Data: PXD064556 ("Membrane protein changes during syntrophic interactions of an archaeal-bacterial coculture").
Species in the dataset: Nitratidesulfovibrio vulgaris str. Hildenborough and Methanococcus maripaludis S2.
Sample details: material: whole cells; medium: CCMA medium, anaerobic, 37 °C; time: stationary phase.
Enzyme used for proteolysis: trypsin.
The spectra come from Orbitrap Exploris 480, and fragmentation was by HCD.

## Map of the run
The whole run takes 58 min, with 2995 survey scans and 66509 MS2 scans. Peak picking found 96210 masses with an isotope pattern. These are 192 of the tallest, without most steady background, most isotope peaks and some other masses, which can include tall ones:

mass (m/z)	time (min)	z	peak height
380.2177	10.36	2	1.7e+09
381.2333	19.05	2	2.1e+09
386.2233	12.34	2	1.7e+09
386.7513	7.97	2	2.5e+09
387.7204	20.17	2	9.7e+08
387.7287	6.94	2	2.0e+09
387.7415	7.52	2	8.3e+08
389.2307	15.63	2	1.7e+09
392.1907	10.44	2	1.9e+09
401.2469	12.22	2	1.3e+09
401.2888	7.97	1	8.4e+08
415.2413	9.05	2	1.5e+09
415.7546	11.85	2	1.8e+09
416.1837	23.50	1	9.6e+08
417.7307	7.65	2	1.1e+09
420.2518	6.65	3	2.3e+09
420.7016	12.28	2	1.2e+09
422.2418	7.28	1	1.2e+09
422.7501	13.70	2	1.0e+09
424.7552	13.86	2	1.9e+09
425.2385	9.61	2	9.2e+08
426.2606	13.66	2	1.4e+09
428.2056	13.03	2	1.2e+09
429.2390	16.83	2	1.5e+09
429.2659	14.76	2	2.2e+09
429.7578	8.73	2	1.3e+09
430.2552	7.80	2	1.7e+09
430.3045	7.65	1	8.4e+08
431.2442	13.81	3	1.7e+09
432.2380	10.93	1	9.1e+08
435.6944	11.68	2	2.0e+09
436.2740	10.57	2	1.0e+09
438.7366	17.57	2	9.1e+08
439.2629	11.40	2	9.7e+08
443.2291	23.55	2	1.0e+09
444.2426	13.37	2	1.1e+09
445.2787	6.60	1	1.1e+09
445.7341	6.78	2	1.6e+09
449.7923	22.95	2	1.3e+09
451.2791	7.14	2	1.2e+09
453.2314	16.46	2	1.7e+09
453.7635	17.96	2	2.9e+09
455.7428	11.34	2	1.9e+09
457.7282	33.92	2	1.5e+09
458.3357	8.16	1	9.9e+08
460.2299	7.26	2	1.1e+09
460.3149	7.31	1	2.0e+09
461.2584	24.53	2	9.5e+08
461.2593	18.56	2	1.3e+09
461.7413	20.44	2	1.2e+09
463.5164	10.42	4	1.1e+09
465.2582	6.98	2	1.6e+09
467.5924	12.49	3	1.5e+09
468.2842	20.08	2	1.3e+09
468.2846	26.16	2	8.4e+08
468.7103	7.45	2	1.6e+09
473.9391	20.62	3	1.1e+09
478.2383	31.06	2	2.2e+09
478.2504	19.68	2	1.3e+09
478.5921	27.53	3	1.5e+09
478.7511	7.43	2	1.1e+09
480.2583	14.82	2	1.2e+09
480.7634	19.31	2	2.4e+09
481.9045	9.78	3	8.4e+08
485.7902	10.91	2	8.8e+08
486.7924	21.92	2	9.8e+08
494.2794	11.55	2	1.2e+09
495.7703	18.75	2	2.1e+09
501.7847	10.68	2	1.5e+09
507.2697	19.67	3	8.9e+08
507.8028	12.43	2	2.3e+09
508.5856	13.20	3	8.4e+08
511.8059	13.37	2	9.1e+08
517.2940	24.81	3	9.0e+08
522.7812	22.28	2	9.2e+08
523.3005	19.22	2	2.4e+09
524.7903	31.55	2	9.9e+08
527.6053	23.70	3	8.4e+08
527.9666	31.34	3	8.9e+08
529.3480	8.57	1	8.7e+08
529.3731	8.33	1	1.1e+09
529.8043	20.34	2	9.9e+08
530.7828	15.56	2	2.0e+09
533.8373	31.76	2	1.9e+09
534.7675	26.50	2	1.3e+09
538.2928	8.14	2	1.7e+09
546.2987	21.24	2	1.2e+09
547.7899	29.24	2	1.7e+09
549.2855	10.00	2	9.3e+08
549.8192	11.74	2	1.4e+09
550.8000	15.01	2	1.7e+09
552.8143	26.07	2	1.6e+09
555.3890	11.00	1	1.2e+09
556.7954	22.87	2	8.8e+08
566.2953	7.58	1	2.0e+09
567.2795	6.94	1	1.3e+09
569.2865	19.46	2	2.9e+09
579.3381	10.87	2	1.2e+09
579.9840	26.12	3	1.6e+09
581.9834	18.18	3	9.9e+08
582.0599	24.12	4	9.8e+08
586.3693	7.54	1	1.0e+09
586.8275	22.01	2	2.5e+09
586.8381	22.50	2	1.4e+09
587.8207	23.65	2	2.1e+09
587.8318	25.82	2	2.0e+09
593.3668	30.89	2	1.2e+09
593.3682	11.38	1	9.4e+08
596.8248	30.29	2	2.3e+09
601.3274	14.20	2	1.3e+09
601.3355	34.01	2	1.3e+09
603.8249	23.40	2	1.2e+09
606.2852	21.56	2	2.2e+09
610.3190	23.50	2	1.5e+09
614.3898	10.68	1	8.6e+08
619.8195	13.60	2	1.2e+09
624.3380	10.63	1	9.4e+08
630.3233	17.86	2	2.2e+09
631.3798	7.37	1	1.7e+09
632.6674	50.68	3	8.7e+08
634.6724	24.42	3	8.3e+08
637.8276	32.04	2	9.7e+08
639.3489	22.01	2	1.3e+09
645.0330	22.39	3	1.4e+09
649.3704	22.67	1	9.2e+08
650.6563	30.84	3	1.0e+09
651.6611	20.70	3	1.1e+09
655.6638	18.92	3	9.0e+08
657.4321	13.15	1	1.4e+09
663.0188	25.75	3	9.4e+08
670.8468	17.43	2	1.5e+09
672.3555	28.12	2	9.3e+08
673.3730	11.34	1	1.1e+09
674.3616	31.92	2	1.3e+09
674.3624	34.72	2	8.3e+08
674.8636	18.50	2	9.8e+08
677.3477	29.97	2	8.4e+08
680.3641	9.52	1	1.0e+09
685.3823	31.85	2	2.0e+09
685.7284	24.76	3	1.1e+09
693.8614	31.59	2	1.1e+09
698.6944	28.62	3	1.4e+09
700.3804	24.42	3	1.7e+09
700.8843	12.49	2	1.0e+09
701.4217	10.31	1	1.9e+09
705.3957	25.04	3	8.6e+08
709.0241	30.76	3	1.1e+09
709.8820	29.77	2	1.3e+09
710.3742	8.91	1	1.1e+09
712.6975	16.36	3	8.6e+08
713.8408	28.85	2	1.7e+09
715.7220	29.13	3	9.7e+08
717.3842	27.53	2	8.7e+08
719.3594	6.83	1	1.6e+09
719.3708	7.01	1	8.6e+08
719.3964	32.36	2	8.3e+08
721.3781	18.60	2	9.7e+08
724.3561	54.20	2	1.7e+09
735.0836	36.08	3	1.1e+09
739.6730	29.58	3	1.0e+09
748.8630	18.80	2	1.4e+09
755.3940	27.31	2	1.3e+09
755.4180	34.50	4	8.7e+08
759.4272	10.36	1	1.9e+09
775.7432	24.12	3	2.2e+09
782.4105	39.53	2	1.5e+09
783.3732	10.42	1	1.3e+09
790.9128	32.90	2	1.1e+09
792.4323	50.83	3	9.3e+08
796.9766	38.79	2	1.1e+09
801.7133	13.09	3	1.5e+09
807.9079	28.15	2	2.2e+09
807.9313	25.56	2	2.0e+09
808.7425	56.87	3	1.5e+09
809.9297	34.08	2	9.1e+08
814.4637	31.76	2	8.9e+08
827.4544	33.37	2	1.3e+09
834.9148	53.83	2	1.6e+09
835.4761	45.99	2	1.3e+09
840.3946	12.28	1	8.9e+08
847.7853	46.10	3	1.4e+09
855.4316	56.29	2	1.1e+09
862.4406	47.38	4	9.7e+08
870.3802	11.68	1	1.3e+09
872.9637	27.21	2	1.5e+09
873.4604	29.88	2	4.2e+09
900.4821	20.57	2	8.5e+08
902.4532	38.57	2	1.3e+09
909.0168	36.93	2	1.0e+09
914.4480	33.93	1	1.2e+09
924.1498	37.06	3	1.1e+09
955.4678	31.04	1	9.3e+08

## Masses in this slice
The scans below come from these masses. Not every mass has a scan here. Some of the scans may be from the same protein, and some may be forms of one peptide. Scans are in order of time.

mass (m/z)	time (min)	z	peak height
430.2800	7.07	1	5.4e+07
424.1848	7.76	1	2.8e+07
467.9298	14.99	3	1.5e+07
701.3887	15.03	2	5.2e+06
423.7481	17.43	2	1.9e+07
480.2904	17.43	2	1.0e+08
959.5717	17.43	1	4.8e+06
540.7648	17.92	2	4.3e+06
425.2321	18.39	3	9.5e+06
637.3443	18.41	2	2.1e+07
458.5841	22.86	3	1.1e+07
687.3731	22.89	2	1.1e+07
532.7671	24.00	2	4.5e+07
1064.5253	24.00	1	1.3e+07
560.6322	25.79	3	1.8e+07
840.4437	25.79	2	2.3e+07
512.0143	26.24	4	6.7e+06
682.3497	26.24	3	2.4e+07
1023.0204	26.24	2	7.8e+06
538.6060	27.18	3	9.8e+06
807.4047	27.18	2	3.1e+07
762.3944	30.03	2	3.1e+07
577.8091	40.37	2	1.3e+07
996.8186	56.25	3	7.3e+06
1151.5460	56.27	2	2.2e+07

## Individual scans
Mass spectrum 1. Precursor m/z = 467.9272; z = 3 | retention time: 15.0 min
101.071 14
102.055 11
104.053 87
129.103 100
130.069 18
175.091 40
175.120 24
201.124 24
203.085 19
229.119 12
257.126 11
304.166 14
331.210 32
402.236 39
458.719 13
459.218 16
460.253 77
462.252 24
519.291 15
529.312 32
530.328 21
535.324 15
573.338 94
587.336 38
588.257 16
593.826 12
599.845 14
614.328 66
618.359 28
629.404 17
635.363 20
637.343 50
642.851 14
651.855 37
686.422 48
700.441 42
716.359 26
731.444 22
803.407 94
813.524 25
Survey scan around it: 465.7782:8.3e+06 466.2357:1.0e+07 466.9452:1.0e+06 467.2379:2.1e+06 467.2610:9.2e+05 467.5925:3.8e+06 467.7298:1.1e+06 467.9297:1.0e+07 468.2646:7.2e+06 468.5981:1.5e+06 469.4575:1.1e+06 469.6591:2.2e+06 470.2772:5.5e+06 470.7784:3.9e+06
Candidate: KSNEEKLLEVGR
Match probability: 0.90
Other possibilities: nothing close
From: Peptidase, M23/M37 family (DVU_1851, Q72AY9, Nitratidesulfovibrio vulgaris)
Annotation: E immonium = 102.055; y1 = 175.120; y3 = 331.210; b4 = 459.218; y4 = 460.253; parent-NH3+++ = 462.252; y5 = 573.338; y10++ = 593.826; b11++ = 614.328; y11++ = 637.343; y6 = 686.422; b6 = 716.359
Probably mixed in: MAEGAQLAVKPSAK, charge 3, m/z 467.59; its peaks: b2 = 203.085; y4 = 402.236; y5 = 530.328; y6 = 629.404; y7 = 700.441; y8 = 813.524

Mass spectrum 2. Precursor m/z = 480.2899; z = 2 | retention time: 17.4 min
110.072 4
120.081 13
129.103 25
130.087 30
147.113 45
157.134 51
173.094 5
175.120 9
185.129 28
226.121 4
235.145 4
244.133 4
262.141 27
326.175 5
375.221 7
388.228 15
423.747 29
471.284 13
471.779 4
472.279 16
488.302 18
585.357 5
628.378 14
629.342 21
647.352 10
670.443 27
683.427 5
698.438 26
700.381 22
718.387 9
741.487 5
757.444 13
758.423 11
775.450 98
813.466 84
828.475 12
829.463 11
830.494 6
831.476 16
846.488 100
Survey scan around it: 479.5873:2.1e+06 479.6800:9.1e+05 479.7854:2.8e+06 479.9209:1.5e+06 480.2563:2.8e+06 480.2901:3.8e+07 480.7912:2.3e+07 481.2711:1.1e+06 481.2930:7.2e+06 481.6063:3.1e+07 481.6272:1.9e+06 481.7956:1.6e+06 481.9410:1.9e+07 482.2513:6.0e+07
Candidate: LAFRPIDK
Match probability: 0.99
Other possibilities: nothing close
From: Peptidase, M23/M37 family (DVU_1851, Q72AY9, Nitratidesulfovibrio vulgaris)
Annotation: F immonium = 120.081; y1-H2O = 129.103; y1-NH3 = 130.087; y1 = 147.113; a2 = 157.134; b2 = 185.129; y2-H2O = 244.133; y2 = 262.141; internal PID = 326.175; y3 = 375.221; y6++ = 388.228; y7++ = 423.747; parent-H2O++ = 471.284; parent-NH3++ = 471.779; y4 = 472.279; b4 = 488.302; b5 = 585.357; y5 = 628.378; a6 = 670.443; b6 = 698.438; y6-H2O = 757.444; y6-NH3 = 758.423; y6 = 775.450; b7 = 813.466; y7-H2O = 828.475; y7-NH3 = 829.463; y7 = 846.488

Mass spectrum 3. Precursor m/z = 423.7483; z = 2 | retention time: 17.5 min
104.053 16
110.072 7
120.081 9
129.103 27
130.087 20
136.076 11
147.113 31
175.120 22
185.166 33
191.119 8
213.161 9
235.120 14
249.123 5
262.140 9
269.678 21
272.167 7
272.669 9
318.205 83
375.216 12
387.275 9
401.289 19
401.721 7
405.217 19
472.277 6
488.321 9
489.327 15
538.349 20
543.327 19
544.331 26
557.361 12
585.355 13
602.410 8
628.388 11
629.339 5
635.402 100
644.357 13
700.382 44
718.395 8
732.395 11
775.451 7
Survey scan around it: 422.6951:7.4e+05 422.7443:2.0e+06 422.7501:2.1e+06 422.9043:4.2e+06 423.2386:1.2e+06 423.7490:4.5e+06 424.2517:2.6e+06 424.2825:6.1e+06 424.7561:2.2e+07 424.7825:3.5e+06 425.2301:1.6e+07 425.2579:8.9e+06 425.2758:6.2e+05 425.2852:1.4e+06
Against scan 2, the neutral mass is about 113.08 Da lighter. The two peak together, so the shorter may have broken off the longer in the ion source. The peaks in common include scan 2's y1, y2, y4 and y6. Moved by the same mass: that scan's b4 to 375.216 (b3 here), b6 to 585.355 (b5 here), b7 to 700.382 (b6 here).
Candidate: AFRPIDK
Match probability: 0.98
Other possibilities: nothing close
From: Peptidase, M23/M37 family (DVU_1851, Q72AY9, Nitratidesulfovibrio vulgaris)
Annotation: F immonium = 120.081; y1-H2O = 129.103; y1-NH3 = 130.087; y1 = 147.113; a2 = 191.119; y2 = 262.140; b3 = 375.216; y4 = 472.277; a5 = 557.361; b5 = 585.355; b6 = 700.382; y6 = 775.451

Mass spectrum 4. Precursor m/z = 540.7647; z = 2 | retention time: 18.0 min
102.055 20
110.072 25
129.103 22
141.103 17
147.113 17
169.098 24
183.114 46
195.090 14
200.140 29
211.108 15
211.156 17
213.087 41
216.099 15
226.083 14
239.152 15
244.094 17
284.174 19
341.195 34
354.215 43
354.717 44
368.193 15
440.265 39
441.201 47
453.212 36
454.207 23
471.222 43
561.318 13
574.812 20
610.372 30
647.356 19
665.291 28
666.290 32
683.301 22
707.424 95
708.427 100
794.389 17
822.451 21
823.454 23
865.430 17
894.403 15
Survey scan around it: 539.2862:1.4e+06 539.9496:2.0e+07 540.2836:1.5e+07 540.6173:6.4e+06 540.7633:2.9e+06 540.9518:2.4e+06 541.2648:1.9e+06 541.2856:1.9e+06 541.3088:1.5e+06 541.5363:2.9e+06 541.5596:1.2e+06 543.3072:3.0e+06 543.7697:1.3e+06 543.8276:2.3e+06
Candidate: NTASNM[+15.9949]LWK
Match probability: 0.90
Other possibilities: nothing close
From: Peptidase, M23/M37 family (DVU_1851, Q72AY9, Nitratidesulfovibrio vulgaris)
Annotation: y1-H2O = 129.103; y1 = 147.113; b2 = 216.099; y6 = 794.389; y7 = 865.430
Probably mixed in: QVENPDLDPAVVGHK, charge 3, m/z 539.95; its peaks: y2 = 284.174; y3 = 341.195; y4 = 440.265; b4 = 471.222; b6 = 683.301; y7 = 707.424; y8 = 822.451

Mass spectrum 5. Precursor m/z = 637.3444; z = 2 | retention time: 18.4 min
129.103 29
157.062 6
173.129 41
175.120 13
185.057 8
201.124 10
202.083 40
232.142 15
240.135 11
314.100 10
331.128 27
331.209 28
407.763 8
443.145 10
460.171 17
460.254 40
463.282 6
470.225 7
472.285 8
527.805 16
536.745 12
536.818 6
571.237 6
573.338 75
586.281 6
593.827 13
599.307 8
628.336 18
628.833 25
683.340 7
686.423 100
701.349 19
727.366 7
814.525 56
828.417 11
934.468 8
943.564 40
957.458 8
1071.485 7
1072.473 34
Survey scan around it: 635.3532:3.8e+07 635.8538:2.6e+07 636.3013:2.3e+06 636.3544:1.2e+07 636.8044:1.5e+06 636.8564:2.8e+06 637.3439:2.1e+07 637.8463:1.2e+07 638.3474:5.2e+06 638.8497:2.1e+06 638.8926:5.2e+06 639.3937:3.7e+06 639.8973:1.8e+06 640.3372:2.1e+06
Compared with scan 1, the neutral mass is about 128.09 Da lighter. The peaks in common include that scan's y1, y3, y4, y5, y6 and y10++. Moved by the same mass: scan 1's b4 to 331.128 (b3 here).
Candidate: SNEEKLLEVGR
Match probability: 0.99
Other possibilities: nothing close
From: Peptidase, M23/M37 family (DVU_1851, Q72AY9, Nitratidesulfovibrio vulgaris)
Annotation: y1 = 175.120; b2-NH3 = 185.057; b2 = 202.083; y2 = 232.142; b3-NH3 = 314.100; b3 = 331.128; y3 = 331.209; y7++ = 407.763; b4-NH3 = 443.145; b4 = 460.171; y4 = 460.254; y8-H2O++ = 463.282; y8++ = 472.285; y9-H2O++ = 527.805; b5-NH3 = 571.237; y5 = 573.338; y10++ = 593.827; parent-H2O++ = 628.336; parent-NH3++ = 628.833; b6-H2O = 683.340; y6 = 686.423; b6 = 701.349; y7 = 814.525; y8 = 943.564

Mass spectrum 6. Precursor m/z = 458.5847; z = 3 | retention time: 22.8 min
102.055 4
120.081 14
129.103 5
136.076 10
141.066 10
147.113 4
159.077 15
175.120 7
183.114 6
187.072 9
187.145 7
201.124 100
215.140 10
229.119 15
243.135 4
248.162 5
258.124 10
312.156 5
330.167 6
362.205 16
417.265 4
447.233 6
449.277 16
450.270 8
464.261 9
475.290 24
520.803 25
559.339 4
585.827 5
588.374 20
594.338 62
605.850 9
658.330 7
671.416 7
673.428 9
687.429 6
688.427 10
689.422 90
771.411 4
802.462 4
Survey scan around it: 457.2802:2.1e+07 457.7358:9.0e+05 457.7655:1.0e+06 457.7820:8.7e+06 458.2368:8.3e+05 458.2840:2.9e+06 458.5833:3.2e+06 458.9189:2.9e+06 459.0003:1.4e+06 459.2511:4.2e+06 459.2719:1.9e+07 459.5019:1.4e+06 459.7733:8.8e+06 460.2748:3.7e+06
Candidate: GEFLRLPNSANR
Match probability: 0.99
Other possibilities: nothing close
From: Peptidase, M23/M37 family (DVU_1851, Q72AY9, Nitratidesulfovibrio vulgaris)
Annotation: E immonium = 102.055; F immonium = 120.081; a2 = 159.077; y1 = 175.120; b2 = 187.072; internal FLR = 417.265; y4 = 447.233; b8++ = 464.261; y9++ = 520.803; y10-NH3++ = 585.827; y10++ = 594.338; y6 = 658.330; y7 = 771.411
Probably mixed in: DITLINTK, charge 2, m/z 459.27; its peaks: y1 = 147.113; b2 = 229.119; y2 = 248.162; b3 = 330.167; y3 = 362.205; y4 = 475.290; y5 = 588.374; y6 = 689.422

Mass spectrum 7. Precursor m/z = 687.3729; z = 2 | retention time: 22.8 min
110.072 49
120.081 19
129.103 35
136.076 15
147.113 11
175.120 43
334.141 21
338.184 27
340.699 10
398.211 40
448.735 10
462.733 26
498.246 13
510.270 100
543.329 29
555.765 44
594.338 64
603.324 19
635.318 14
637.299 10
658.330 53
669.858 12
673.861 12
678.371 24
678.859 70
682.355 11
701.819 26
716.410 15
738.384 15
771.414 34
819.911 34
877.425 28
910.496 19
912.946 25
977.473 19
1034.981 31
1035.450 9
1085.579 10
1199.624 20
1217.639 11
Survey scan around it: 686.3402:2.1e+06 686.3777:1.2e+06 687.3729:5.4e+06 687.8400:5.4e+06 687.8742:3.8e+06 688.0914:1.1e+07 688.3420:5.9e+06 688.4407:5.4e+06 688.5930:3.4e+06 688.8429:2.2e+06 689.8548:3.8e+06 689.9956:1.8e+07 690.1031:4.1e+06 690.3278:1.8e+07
The same neutral mass as scan 6, at another charge and at about the same time. Shared peaks include that scan's y1, y6, y7 and y10++.
Candidate: GEFLRLPNSANR
Match probability: 0.99
Other possibilities: nothing close
From: Peptidase, M23/M37 family (DVU_1851, Q72AY9, Nitratidesulfovibrio vulgaris)
Annotation: F immonium = 120.081; y1 = 175.120; b3 = 334.141; y10++ = 594.338; b5 = 603.324; y6 = 658.330; parent-H2O++ = 678.371; parent-NH3++ = 678.859; b6 = 716.410; y7 = 771.414; b10 = 1085.579; b11 = 1199.624

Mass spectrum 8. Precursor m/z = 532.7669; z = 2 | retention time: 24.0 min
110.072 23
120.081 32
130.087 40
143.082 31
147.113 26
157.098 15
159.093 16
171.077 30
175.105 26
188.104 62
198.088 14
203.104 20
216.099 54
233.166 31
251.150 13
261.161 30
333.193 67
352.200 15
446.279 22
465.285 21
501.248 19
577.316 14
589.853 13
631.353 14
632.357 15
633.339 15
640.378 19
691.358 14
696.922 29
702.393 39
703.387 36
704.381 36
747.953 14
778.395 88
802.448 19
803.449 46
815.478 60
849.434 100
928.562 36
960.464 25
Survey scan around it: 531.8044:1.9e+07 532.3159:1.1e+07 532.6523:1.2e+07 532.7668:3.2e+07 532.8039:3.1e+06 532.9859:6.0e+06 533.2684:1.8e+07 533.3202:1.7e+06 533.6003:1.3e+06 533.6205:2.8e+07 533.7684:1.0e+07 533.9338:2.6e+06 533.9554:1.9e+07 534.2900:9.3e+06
Relative to scan 4, the neutral mass is about 16.00 Da lighter. Recurring here: scan 4's b2 and y1. Shifted by that mass: scan 4's y6 to 778.395, y7 to 849.434.
Candidate: NTASNMLWK
Match probability: 0.99
Other possibilities: nothing close
From: Peptidase, M23/M37 family (DVU_1851, Q72AY9, Nitratidesulfovibrio vulgaris)
Annotation: y1-NH3 = 130.087; y1 = 147.113; W immonium = 159.093; a2 = 188.104; b2-H2O = 198.088; b2 = 216.099; y2 = 333.193; y3 = 446.279; y4 = 577.316; y5 = 691.358; y6 = 778.395; y7 = 849.434
Probably mixed in: TTLTLHIIAEAQKR, charge 3, m/z 532.32; its peaks: b2 = 203.104; y5 = 631.353; y6 = 702.393; y7 = 815.478; y8 = 928.562

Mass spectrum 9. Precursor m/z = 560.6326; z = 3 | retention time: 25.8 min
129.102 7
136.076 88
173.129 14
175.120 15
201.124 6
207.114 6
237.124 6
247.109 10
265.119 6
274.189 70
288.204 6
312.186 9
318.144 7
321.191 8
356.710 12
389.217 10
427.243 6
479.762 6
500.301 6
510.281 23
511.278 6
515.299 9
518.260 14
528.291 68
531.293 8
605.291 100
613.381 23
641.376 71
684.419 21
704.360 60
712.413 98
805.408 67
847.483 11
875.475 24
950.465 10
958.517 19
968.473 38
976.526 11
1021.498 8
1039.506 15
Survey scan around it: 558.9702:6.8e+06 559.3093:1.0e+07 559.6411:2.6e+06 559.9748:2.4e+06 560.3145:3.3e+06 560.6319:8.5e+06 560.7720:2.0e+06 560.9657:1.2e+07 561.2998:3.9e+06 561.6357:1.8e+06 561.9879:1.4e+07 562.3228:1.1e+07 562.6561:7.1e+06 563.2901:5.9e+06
Candidate: RGGVGTIAYTVSEDVR
Match probability: 0.99
Other possibilities: nothing close
From: Peptidase, M23/M37 family (DVU_1851, Q72AY9, Nitratidesulfovibrio vulgaris)
Annotation: Y immonium = 136.076; internal TV-CO = 173.129; y1 = 175.120; internal TV = 201.124; internal YT-CO = 237.124; internal YT-H2O = 247.109; internal YT = 265.119; y2 = 274.189; b7-H2O++ = 312.186; b7++ = 321.191; b8++ = 356.710; y3 = 389.217; b5 = 427.243; b10-H2O++ = 479.762; b6-H2O = 510.281; y4 = 518.260; b6 = 528.291; y5 = 605.291; a7 = 613.381; b7 = 641.376; a8 = 684.419; y6 = 704.360; b8 = 712.413; y7 = 805.408; a9 = 847.483; b9 = 875.475; y8-H2O = 950.465; b10-H2O = 958.517; y8 = 968.473; b10 = 976.526; y9-H2O = 1021.498; y9 = 1039.506

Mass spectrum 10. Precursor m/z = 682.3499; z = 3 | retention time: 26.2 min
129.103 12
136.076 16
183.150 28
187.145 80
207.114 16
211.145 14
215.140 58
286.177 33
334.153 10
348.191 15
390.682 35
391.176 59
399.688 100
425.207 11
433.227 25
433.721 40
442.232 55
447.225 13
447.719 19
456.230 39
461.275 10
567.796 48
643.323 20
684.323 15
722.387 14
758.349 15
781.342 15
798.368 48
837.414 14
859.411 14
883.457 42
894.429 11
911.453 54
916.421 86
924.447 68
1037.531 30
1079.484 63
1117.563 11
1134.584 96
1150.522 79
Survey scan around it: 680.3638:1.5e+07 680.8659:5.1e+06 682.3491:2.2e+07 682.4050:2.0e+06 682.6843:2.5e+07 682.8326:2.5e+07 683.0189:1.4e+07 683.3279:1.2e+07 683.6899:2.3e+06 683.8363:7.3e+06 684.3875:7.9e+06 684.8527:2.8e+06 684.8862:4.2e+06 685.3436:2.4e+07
Candidate: QFRHDNIPLSDNFLNSK
Match probability: 0.99
Other possibilities: nothing close
From: Peptidase, M23/M37 family (DVU_1851, Q72AY9, Nitratidesulfovibrio vulgaris)
Annotation: y1-H2O = 129.103; internal IP-CO = 183.150; internal IP = 211.145; b5-NH3++ = 334.153; y3 = 348.191; b6-H2O++ = 390.682; b6-NH3++ = 391.176; b6++ = 399.688; b7-H2O++ = 447.225; b7-NH3++ = 447.719; b7++ = 456.230; y4 = 461.275; y10++ = 567.796; b5 = 684.323; y6 = 722.387; b6-NH3 = 781.342; b6 = 798.368; y7 = 837.414; a7 = 883.457; b7-NH3 = 894.429; b7 = 911.453; y8 = 924.447; y9 = 1037.531; y10-NH3 = 1117.563; y10 = 1134.584
Probably mixed in: TLAYGTDASFYR, charge 2, m/z 682.83; its peaks: b2 = 215.140; b3 = 286.177; y5 = 643.323; y6 = 758.349; y8 = 916.421; y9 = 1079.484; y10 = 1150.522

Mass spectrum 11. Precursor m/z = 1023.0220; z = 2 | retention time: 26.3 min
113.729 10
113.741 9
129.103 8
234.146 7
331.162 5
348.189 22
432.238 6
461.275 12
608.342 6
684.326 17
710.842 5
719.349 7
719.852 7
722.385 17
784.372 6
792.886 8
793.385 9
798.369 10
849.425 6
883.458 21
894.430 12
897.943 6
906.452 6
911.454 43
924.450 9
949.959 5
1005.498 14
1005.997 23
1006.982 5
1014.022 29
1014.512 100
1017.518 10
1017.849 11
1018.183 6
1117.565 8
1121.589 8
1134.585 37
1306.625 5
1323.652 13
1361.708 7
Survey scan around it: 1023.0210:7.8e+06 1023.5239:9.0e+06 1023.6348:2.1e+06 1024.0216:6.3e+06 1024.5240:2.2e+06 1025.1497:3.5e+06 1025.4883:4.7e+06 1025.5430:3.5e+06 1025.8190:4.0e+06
Same neutral mass as scan 10, in a different charge state and at about the same time. The peaks in common include that scan's b5, b6, b7, y3, y4, y6, y8 and y10.
Candidate: QFRHDNIPLSDNFLNSK
Match probability: 0.99
Other possibilities: nothing close
From: Peptidase, M23/M37 family (DVU_1851, Q72AY9, Nitratidesulfovibrio vulgaris)
Annotation: y1-H2O = 129.103; y2 = 234.146; y3-NH3 = 331.162; y3 = 348.189; b3 = 432.238; y4 = 461.275; y5 = 608.342; b5 = 684.326; b12-NH3++ = 710.842; b12++ = 719.349; b12++ 13C = 719.852; y6 = 722.385; b13-NH3++ = 784.372; b13++ = 792.886; b13++ 13C = 793.385; b6 = 798.369; b14++ = 849.425; a7 = 883.458; b7-NH3 = 894.430; b15-NH3++ = 897.943; b15++ = 906.452; b7 = 911.454; y8 = 924.450; b16++ = 949.959; parent-H2O++ = 1014.022; parent-NH3++ = 1014.512; y10-NH3 = 1117.565; b9 = 1121.589; y10 = 1134.585; b11-NH3 = 1306.625; b11 = 1323.652; y12 = 1361.708

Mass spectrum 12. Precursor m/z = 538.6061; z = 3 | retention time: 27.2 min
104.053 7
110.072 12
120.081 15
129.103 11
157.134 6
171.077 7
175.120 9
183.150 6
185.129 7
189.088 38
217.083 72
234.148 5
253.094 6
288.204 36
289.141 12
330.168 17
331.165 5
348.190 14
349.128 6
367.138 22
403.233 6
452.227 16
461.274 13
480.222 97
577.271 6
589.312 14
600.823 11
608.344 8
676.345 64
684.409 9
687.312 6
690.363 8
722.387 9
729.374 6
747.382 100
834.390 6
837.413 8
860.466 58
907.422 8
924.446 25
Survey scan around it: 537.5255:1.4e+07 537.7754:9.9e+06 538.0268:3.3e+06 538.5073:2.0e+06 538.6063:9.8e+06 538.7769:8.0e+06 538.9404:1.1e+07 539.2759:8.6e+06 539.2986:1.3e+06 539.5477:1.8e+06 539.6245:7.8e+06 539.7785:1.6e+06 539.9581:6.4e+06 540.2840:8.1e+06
Against scan 10, this peptide measures about 431.23 Da lighter. Recurring here: scan 10's y3, y4, y6, y7 and y8. Moved by the same mass: that scan's b5 to 253.094 (b2 here), b6 to 367.138 (b3 here), b7 to 480.222 (b4 here).
Candidate: HDNIPLSDNFLNSK
Match probability: 0.99
Other possibilities: nothing close
From: Peptidase, M23/M37 family (DVU_1851, Q72AY9, Nitratidesulfovibrio vulgaris)
Annotation: H immonium = 110.072; F immonium = 120.081; y1-H2O = 129.103; y2 = 234.148; b2 = 253.094; b5++ = 289.141; y3-NH3 = 331.165; y3 = 348.190; b3-H2O = 349.128; b3 = 367.138; a4 = 452.227; y4 = 461.274; b4 = 480.222; b5 = 577.271; y5 = 608.344; b6 = 690.363; y6 = 722.387; y7 = 837.413; y8-NH3 = 907.422; y8 = 924.446
Probably mixed in: SEIASWDIR, charge 2, m/z 538.78; its peaks: y1 = 175.120; b2 = 217.083; y2 = 288.204; b3 = 330.168; y3 = 403.233; y4 = 589.312; y5 = 676.345; y6 = 747.382; y7 = 860.466

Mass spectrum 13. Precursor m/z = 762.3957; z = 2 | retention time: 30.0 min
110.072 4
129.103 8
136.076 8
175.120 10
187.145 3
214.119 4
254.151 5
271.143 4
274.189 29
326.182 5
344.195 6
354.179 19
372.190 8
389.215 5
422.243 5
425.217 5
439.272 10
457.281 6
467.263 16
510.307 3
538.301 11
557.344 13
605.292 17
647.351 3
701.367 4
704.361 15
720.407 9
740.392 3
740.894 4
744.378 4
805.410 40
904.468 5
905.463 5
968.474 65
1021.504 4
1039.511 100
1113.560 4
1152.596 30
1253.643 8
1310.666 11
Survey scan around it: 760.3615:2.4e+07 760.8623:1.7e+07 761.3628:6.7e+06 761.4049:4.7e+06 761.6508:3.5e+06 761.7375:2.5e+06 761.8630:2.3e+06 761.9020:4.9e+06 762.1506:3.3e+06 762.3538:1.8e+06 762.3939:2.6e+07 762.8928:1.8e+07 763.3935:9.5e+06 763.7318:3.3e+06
Compared with scan 9, the neutral mass is about 156.10 Da lighter. Shared peaks include scan 9's y1, y2, y3, y5, y6, y7, y8 and y9. Moved by the same mass: scan 9's b5 to 271.143 (b4 here), b6 to 372.190 (b5 here).
Candidate: GGVGTIAYTVSEDVR
Match probability: 0.99
Other possibilities: nothing close
From: Peptidase, M23/M37 family (DVU_1851, Q72AY9, Nitratidesulfovibrio vulgaris)
Annotation: Y immonium = 136.076; y1 = 175.120; b3 = 214.119; b4 = 271.143; y2 = 274.189; a5 = 344.195; b5-H2O = 354.179; b5 = 372.190; y3 = 389.215; b6-H2O = 467.263; b7-H2O = 538.301; y5 = 605.292; b8-H2O = 701.367; y6 = 704.361; y7 = 805.410; y8 = 968.474; y9-H2O = 1021.504; y9 = 1039.511; y10 = 1152.596; y11 = 1253.643; y12 = 1310.666

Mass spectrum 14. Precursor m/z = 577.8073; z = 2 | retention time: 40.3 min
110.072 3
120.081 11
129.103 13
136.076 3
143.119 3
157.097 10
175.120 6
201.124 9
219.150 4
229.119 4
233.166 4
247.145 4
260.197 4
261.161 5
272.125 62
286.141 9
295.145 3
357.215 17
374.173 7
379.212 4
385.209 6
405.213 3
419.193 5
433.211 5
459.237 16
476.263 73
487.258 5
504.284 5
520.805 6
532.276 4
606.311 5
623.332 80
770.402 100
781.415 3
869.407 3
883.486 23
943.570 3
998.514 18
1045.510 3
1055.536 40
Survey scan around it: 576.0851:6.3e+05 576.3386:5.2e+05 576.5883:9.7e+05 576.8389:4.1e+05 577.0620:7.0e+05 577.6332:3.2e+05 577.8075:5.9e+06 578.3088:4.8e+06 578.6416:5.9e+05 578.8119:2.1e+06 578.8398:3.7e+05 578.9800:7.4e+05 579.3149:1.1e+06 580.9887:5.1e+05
Candidate: VGDLFFPGFR
Match probability: 0.99
Other possibilities: nothing close
From: Peptidase, M23/M37 family (DVU_1851, Q72AY9, Nitratidesulfovibrio vulgaris)
Annotation: F immonium = 120.081; a2 = 129.103; b2 = 157.097; y1 = 175.120; internal DL-CO = 201.124; internal DL = 229.119; internal LF-CO = 233.166; internal LF = 261.161; b3 = 272.125; internal GDL = 286.141; internal FF = 295.145; a4 = 357.215; y3 = 379.212; b4 = 385.209; internal GDLF = 433.211; y4-NH3 = 459.237; y4 = 476.263; a5 = 504.284; b5 = 532.276; y5-NH3 = 606.311; y5 = 623.332; y6 = 770.402; y7 = 883.486; y8 = 998.514; y9 = 1055.536

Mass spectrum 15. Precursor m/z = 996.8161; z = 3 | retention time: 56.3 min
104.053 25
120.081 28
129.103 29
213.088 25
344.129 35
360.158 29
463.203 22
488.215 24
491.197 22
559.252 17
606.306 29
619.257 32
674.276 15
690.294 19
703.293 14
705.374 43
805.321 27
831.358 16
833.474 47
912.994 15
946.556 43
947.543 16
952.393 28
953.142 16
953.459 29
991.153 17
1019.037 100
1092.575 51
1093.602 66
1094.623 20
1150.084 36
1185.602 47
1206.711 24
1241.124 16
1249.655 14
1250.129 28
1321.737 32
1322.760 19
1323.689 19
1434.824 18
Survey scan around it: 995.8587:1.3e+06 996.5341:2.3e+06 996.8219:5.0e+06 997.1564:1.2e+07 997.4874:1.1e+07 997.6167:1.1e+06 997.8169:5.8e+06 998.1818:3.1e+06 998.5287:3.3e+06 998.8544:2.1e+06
Candidate: MPDFQADFPDATSMLDLFLKVNSVMR
Match probability: 0.99
Other possibilities: nothing close
From: Peptidase, M23/M37 family (DVU_1851, Q72AY9, Nitratidesulfovibrio vulgaris)
Annotation: M immonium = 104.053; F immonium = 120.081; internal PD = 213.088; b3 = 344.129; internal PDF = 360.158; a4 = 463.203; internal PDFQ = 488.215; b4 = 491.197; internal PDFQA = 559.252; y5 = 606.306; b5 = 619.257; b6 = 690.294; y6 = 705.374; b7 = 805.321; y7 = 833.474; y16++ = 912.994; y8 = 946.556; b8 = 952.393; y25+++ = 953.142; parent-NH3+++ = 991.153; y18++ = 1019.037; y19++ = 1092.575; y20++ = 1150.084; y21++ = 1185.602; y10 = 1206.711; y22-NH3++ = 1241.124; y11 = 1321.737; y12 = 1434.824

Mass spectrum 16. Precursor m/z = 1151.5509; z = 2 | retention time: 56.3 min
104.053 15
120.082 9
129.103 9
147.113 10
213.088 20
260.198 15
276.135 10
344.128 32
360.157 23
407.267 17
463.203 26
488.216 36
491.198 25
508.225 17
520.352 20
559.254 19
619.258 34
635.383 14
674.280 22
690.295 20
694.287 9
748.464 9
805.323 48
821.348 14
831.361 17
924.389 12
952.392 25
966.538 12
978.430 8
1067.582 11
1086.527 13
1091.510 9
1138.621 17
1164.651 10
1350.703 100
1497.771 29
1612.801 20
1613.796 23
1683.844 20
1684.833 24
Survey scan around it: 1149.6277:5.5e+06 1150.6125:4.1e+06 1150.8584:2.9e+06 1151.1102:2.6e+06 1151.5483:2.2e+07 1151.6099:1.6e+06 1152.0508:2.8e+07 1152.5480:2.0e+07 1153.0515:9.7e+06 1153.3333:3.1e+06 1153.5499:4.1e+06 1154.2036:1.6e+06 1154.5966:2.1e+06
Against scan 15, the neutral mass is about 686.34 Da lighter. Shared peaks include scan 15's b3, b4, b5, b6, b7 and b8. Moved by the same mass: that scan's y11 to 635.383 (y5 here).
Candidate: MPDFQADFPDATSMLDLFLK
Match probability: 0.99
Other possibilities: nothing close
From: Peptidase, M23/M37 family (DVU_1851, Q72AY9, Nitratidesulfovibrio vulgaris)
Annotation: M immonium = 104.053; F immonium = 120.082; y1-H2O = 129.103; y1 = 147.113; internal PD = 213.088; y2 = 260.198; internal FQ = 276.135; b3 = 344.128; internal PDF = 360.157; y3 = 407.267; a4 = 463.203; internal PDFQ = 488.216; b4 = 491.198; y4 = 520.352; internal PDFQA = 559.254; b5 = 619.258; y5 = 635.383; internal PDFQAD = 674.280; b6 = 690.295; y6 = 748.464; b7 = 805.323; b8 = 952.392; y8 = 966.538; y9 = 1067.582; y10 = 1138.621; y12 = 1350.703; y13 = 1497.771; y14 = 1612.801; y14 13C = 1613.796; y15 = 1683.844; y15 13C = 1684.833

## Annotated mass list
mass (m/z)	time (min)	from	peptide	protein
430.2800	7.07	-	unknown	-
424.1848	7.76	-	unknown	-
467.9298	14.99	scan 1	KSNEEKLLEVGR	Peptidase, M23/M37 family (Q72AY9)
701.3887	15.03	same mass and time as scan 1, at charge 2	KSNEEKLLEVGR	Peptidase, M23/M37 family (Q72AY9)
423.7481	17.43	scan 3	AFRPIDK	Peptidase, M23/M37 family (Q72AY9)
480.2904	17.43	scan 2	LAFRPIDK	Peptidase, M23/M37 family (Q72AY9)
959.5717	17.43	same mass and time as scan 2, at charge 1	LAFRPIDK	Peptidase, M23/M37 family (Q72AY9)
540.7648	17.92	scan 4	NTASNM[+15.9949]LWK	Peptidase, M23/M37 family (Q72AY9)
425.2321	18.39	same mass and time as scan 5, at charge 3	SNEEKLLEVGR	Peptidase, M23/M37 family (Q72AY9)
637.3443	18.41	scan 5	SNEEKLLEVGR	Peptidase, M23/M37 family (Q72AY9)
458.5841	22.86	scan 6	GEFLRLPNSANR	Peptidase, M23/M37 family (Q72AY9)
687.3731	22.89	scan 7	GEFLRLPNSANR	Peptidase, M23/M37 family (Q72AY9)
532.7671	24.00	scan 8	NTASNMLWK	Peptidase, M23/M37 family (Q72AY9)
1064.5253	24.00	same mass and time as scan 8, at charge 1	NTASNMLWK	Peptidase, M23/M37 family (Q72AY9)
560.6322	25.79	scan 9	RGGVGTIAYTVSEDVR	Peptidase, M23/M37 family (Q72AY9)
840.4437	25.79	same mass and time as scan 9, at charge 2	RGGVGTIAYTVSEDVR	Peptidase, M23/M37 family (Q72AY9)
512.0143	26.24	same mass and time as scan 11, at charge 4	QFRHDNIPLSDNFLNSK	Peptidase, M23/M37 family (Q72AY9)
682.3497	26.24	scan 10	QFRHDNIPLSDNFLNSK	Peptidase, M23/M37 family (Q72AY9)
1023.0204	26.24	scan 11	QFRHDNIPLSDNFLNSK	Peptidase, M23/M37 family (Q72AY9)
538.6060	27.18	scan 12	HDNIPLSDNFLNSK	Peptidase, M23/M37 family (Q72AY9)
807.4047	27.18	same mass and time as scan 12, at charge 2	HDNIPLSDNFLNSK	Peptidase, M23/M37 family (Q72AY9)
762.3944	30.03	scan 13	GGVGTIAYTVSEDVR	Peptidase, M23/M37 family (Q72AY9)
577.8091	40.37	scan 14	VGDLFFPGFR	Peptidase, M23/M37 family (Q72AY9)
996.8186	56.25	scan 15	MPDFQADFPDATSMLDLFLKVNSVMR	Peptidase, M23/M37 family (Q72AY9)
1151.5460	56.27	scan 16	MPDFQADFPDATSMLDLFLK	Peptidase, M23/M37 family (Q72AY9)

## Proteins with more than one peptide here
- Scans 1, 2, 3, 4, 5, 6, 7, 8, 9, 10, 11, 12, 13, 14, 15 and 16: 13 peptides of Peptidase, M23/M37 family (DVU_1851, Q72AY9, Nitratidesulfovibrio vulgaris). These scans cover residues 152-167, 173-182 and 221-304 of its 440 residues.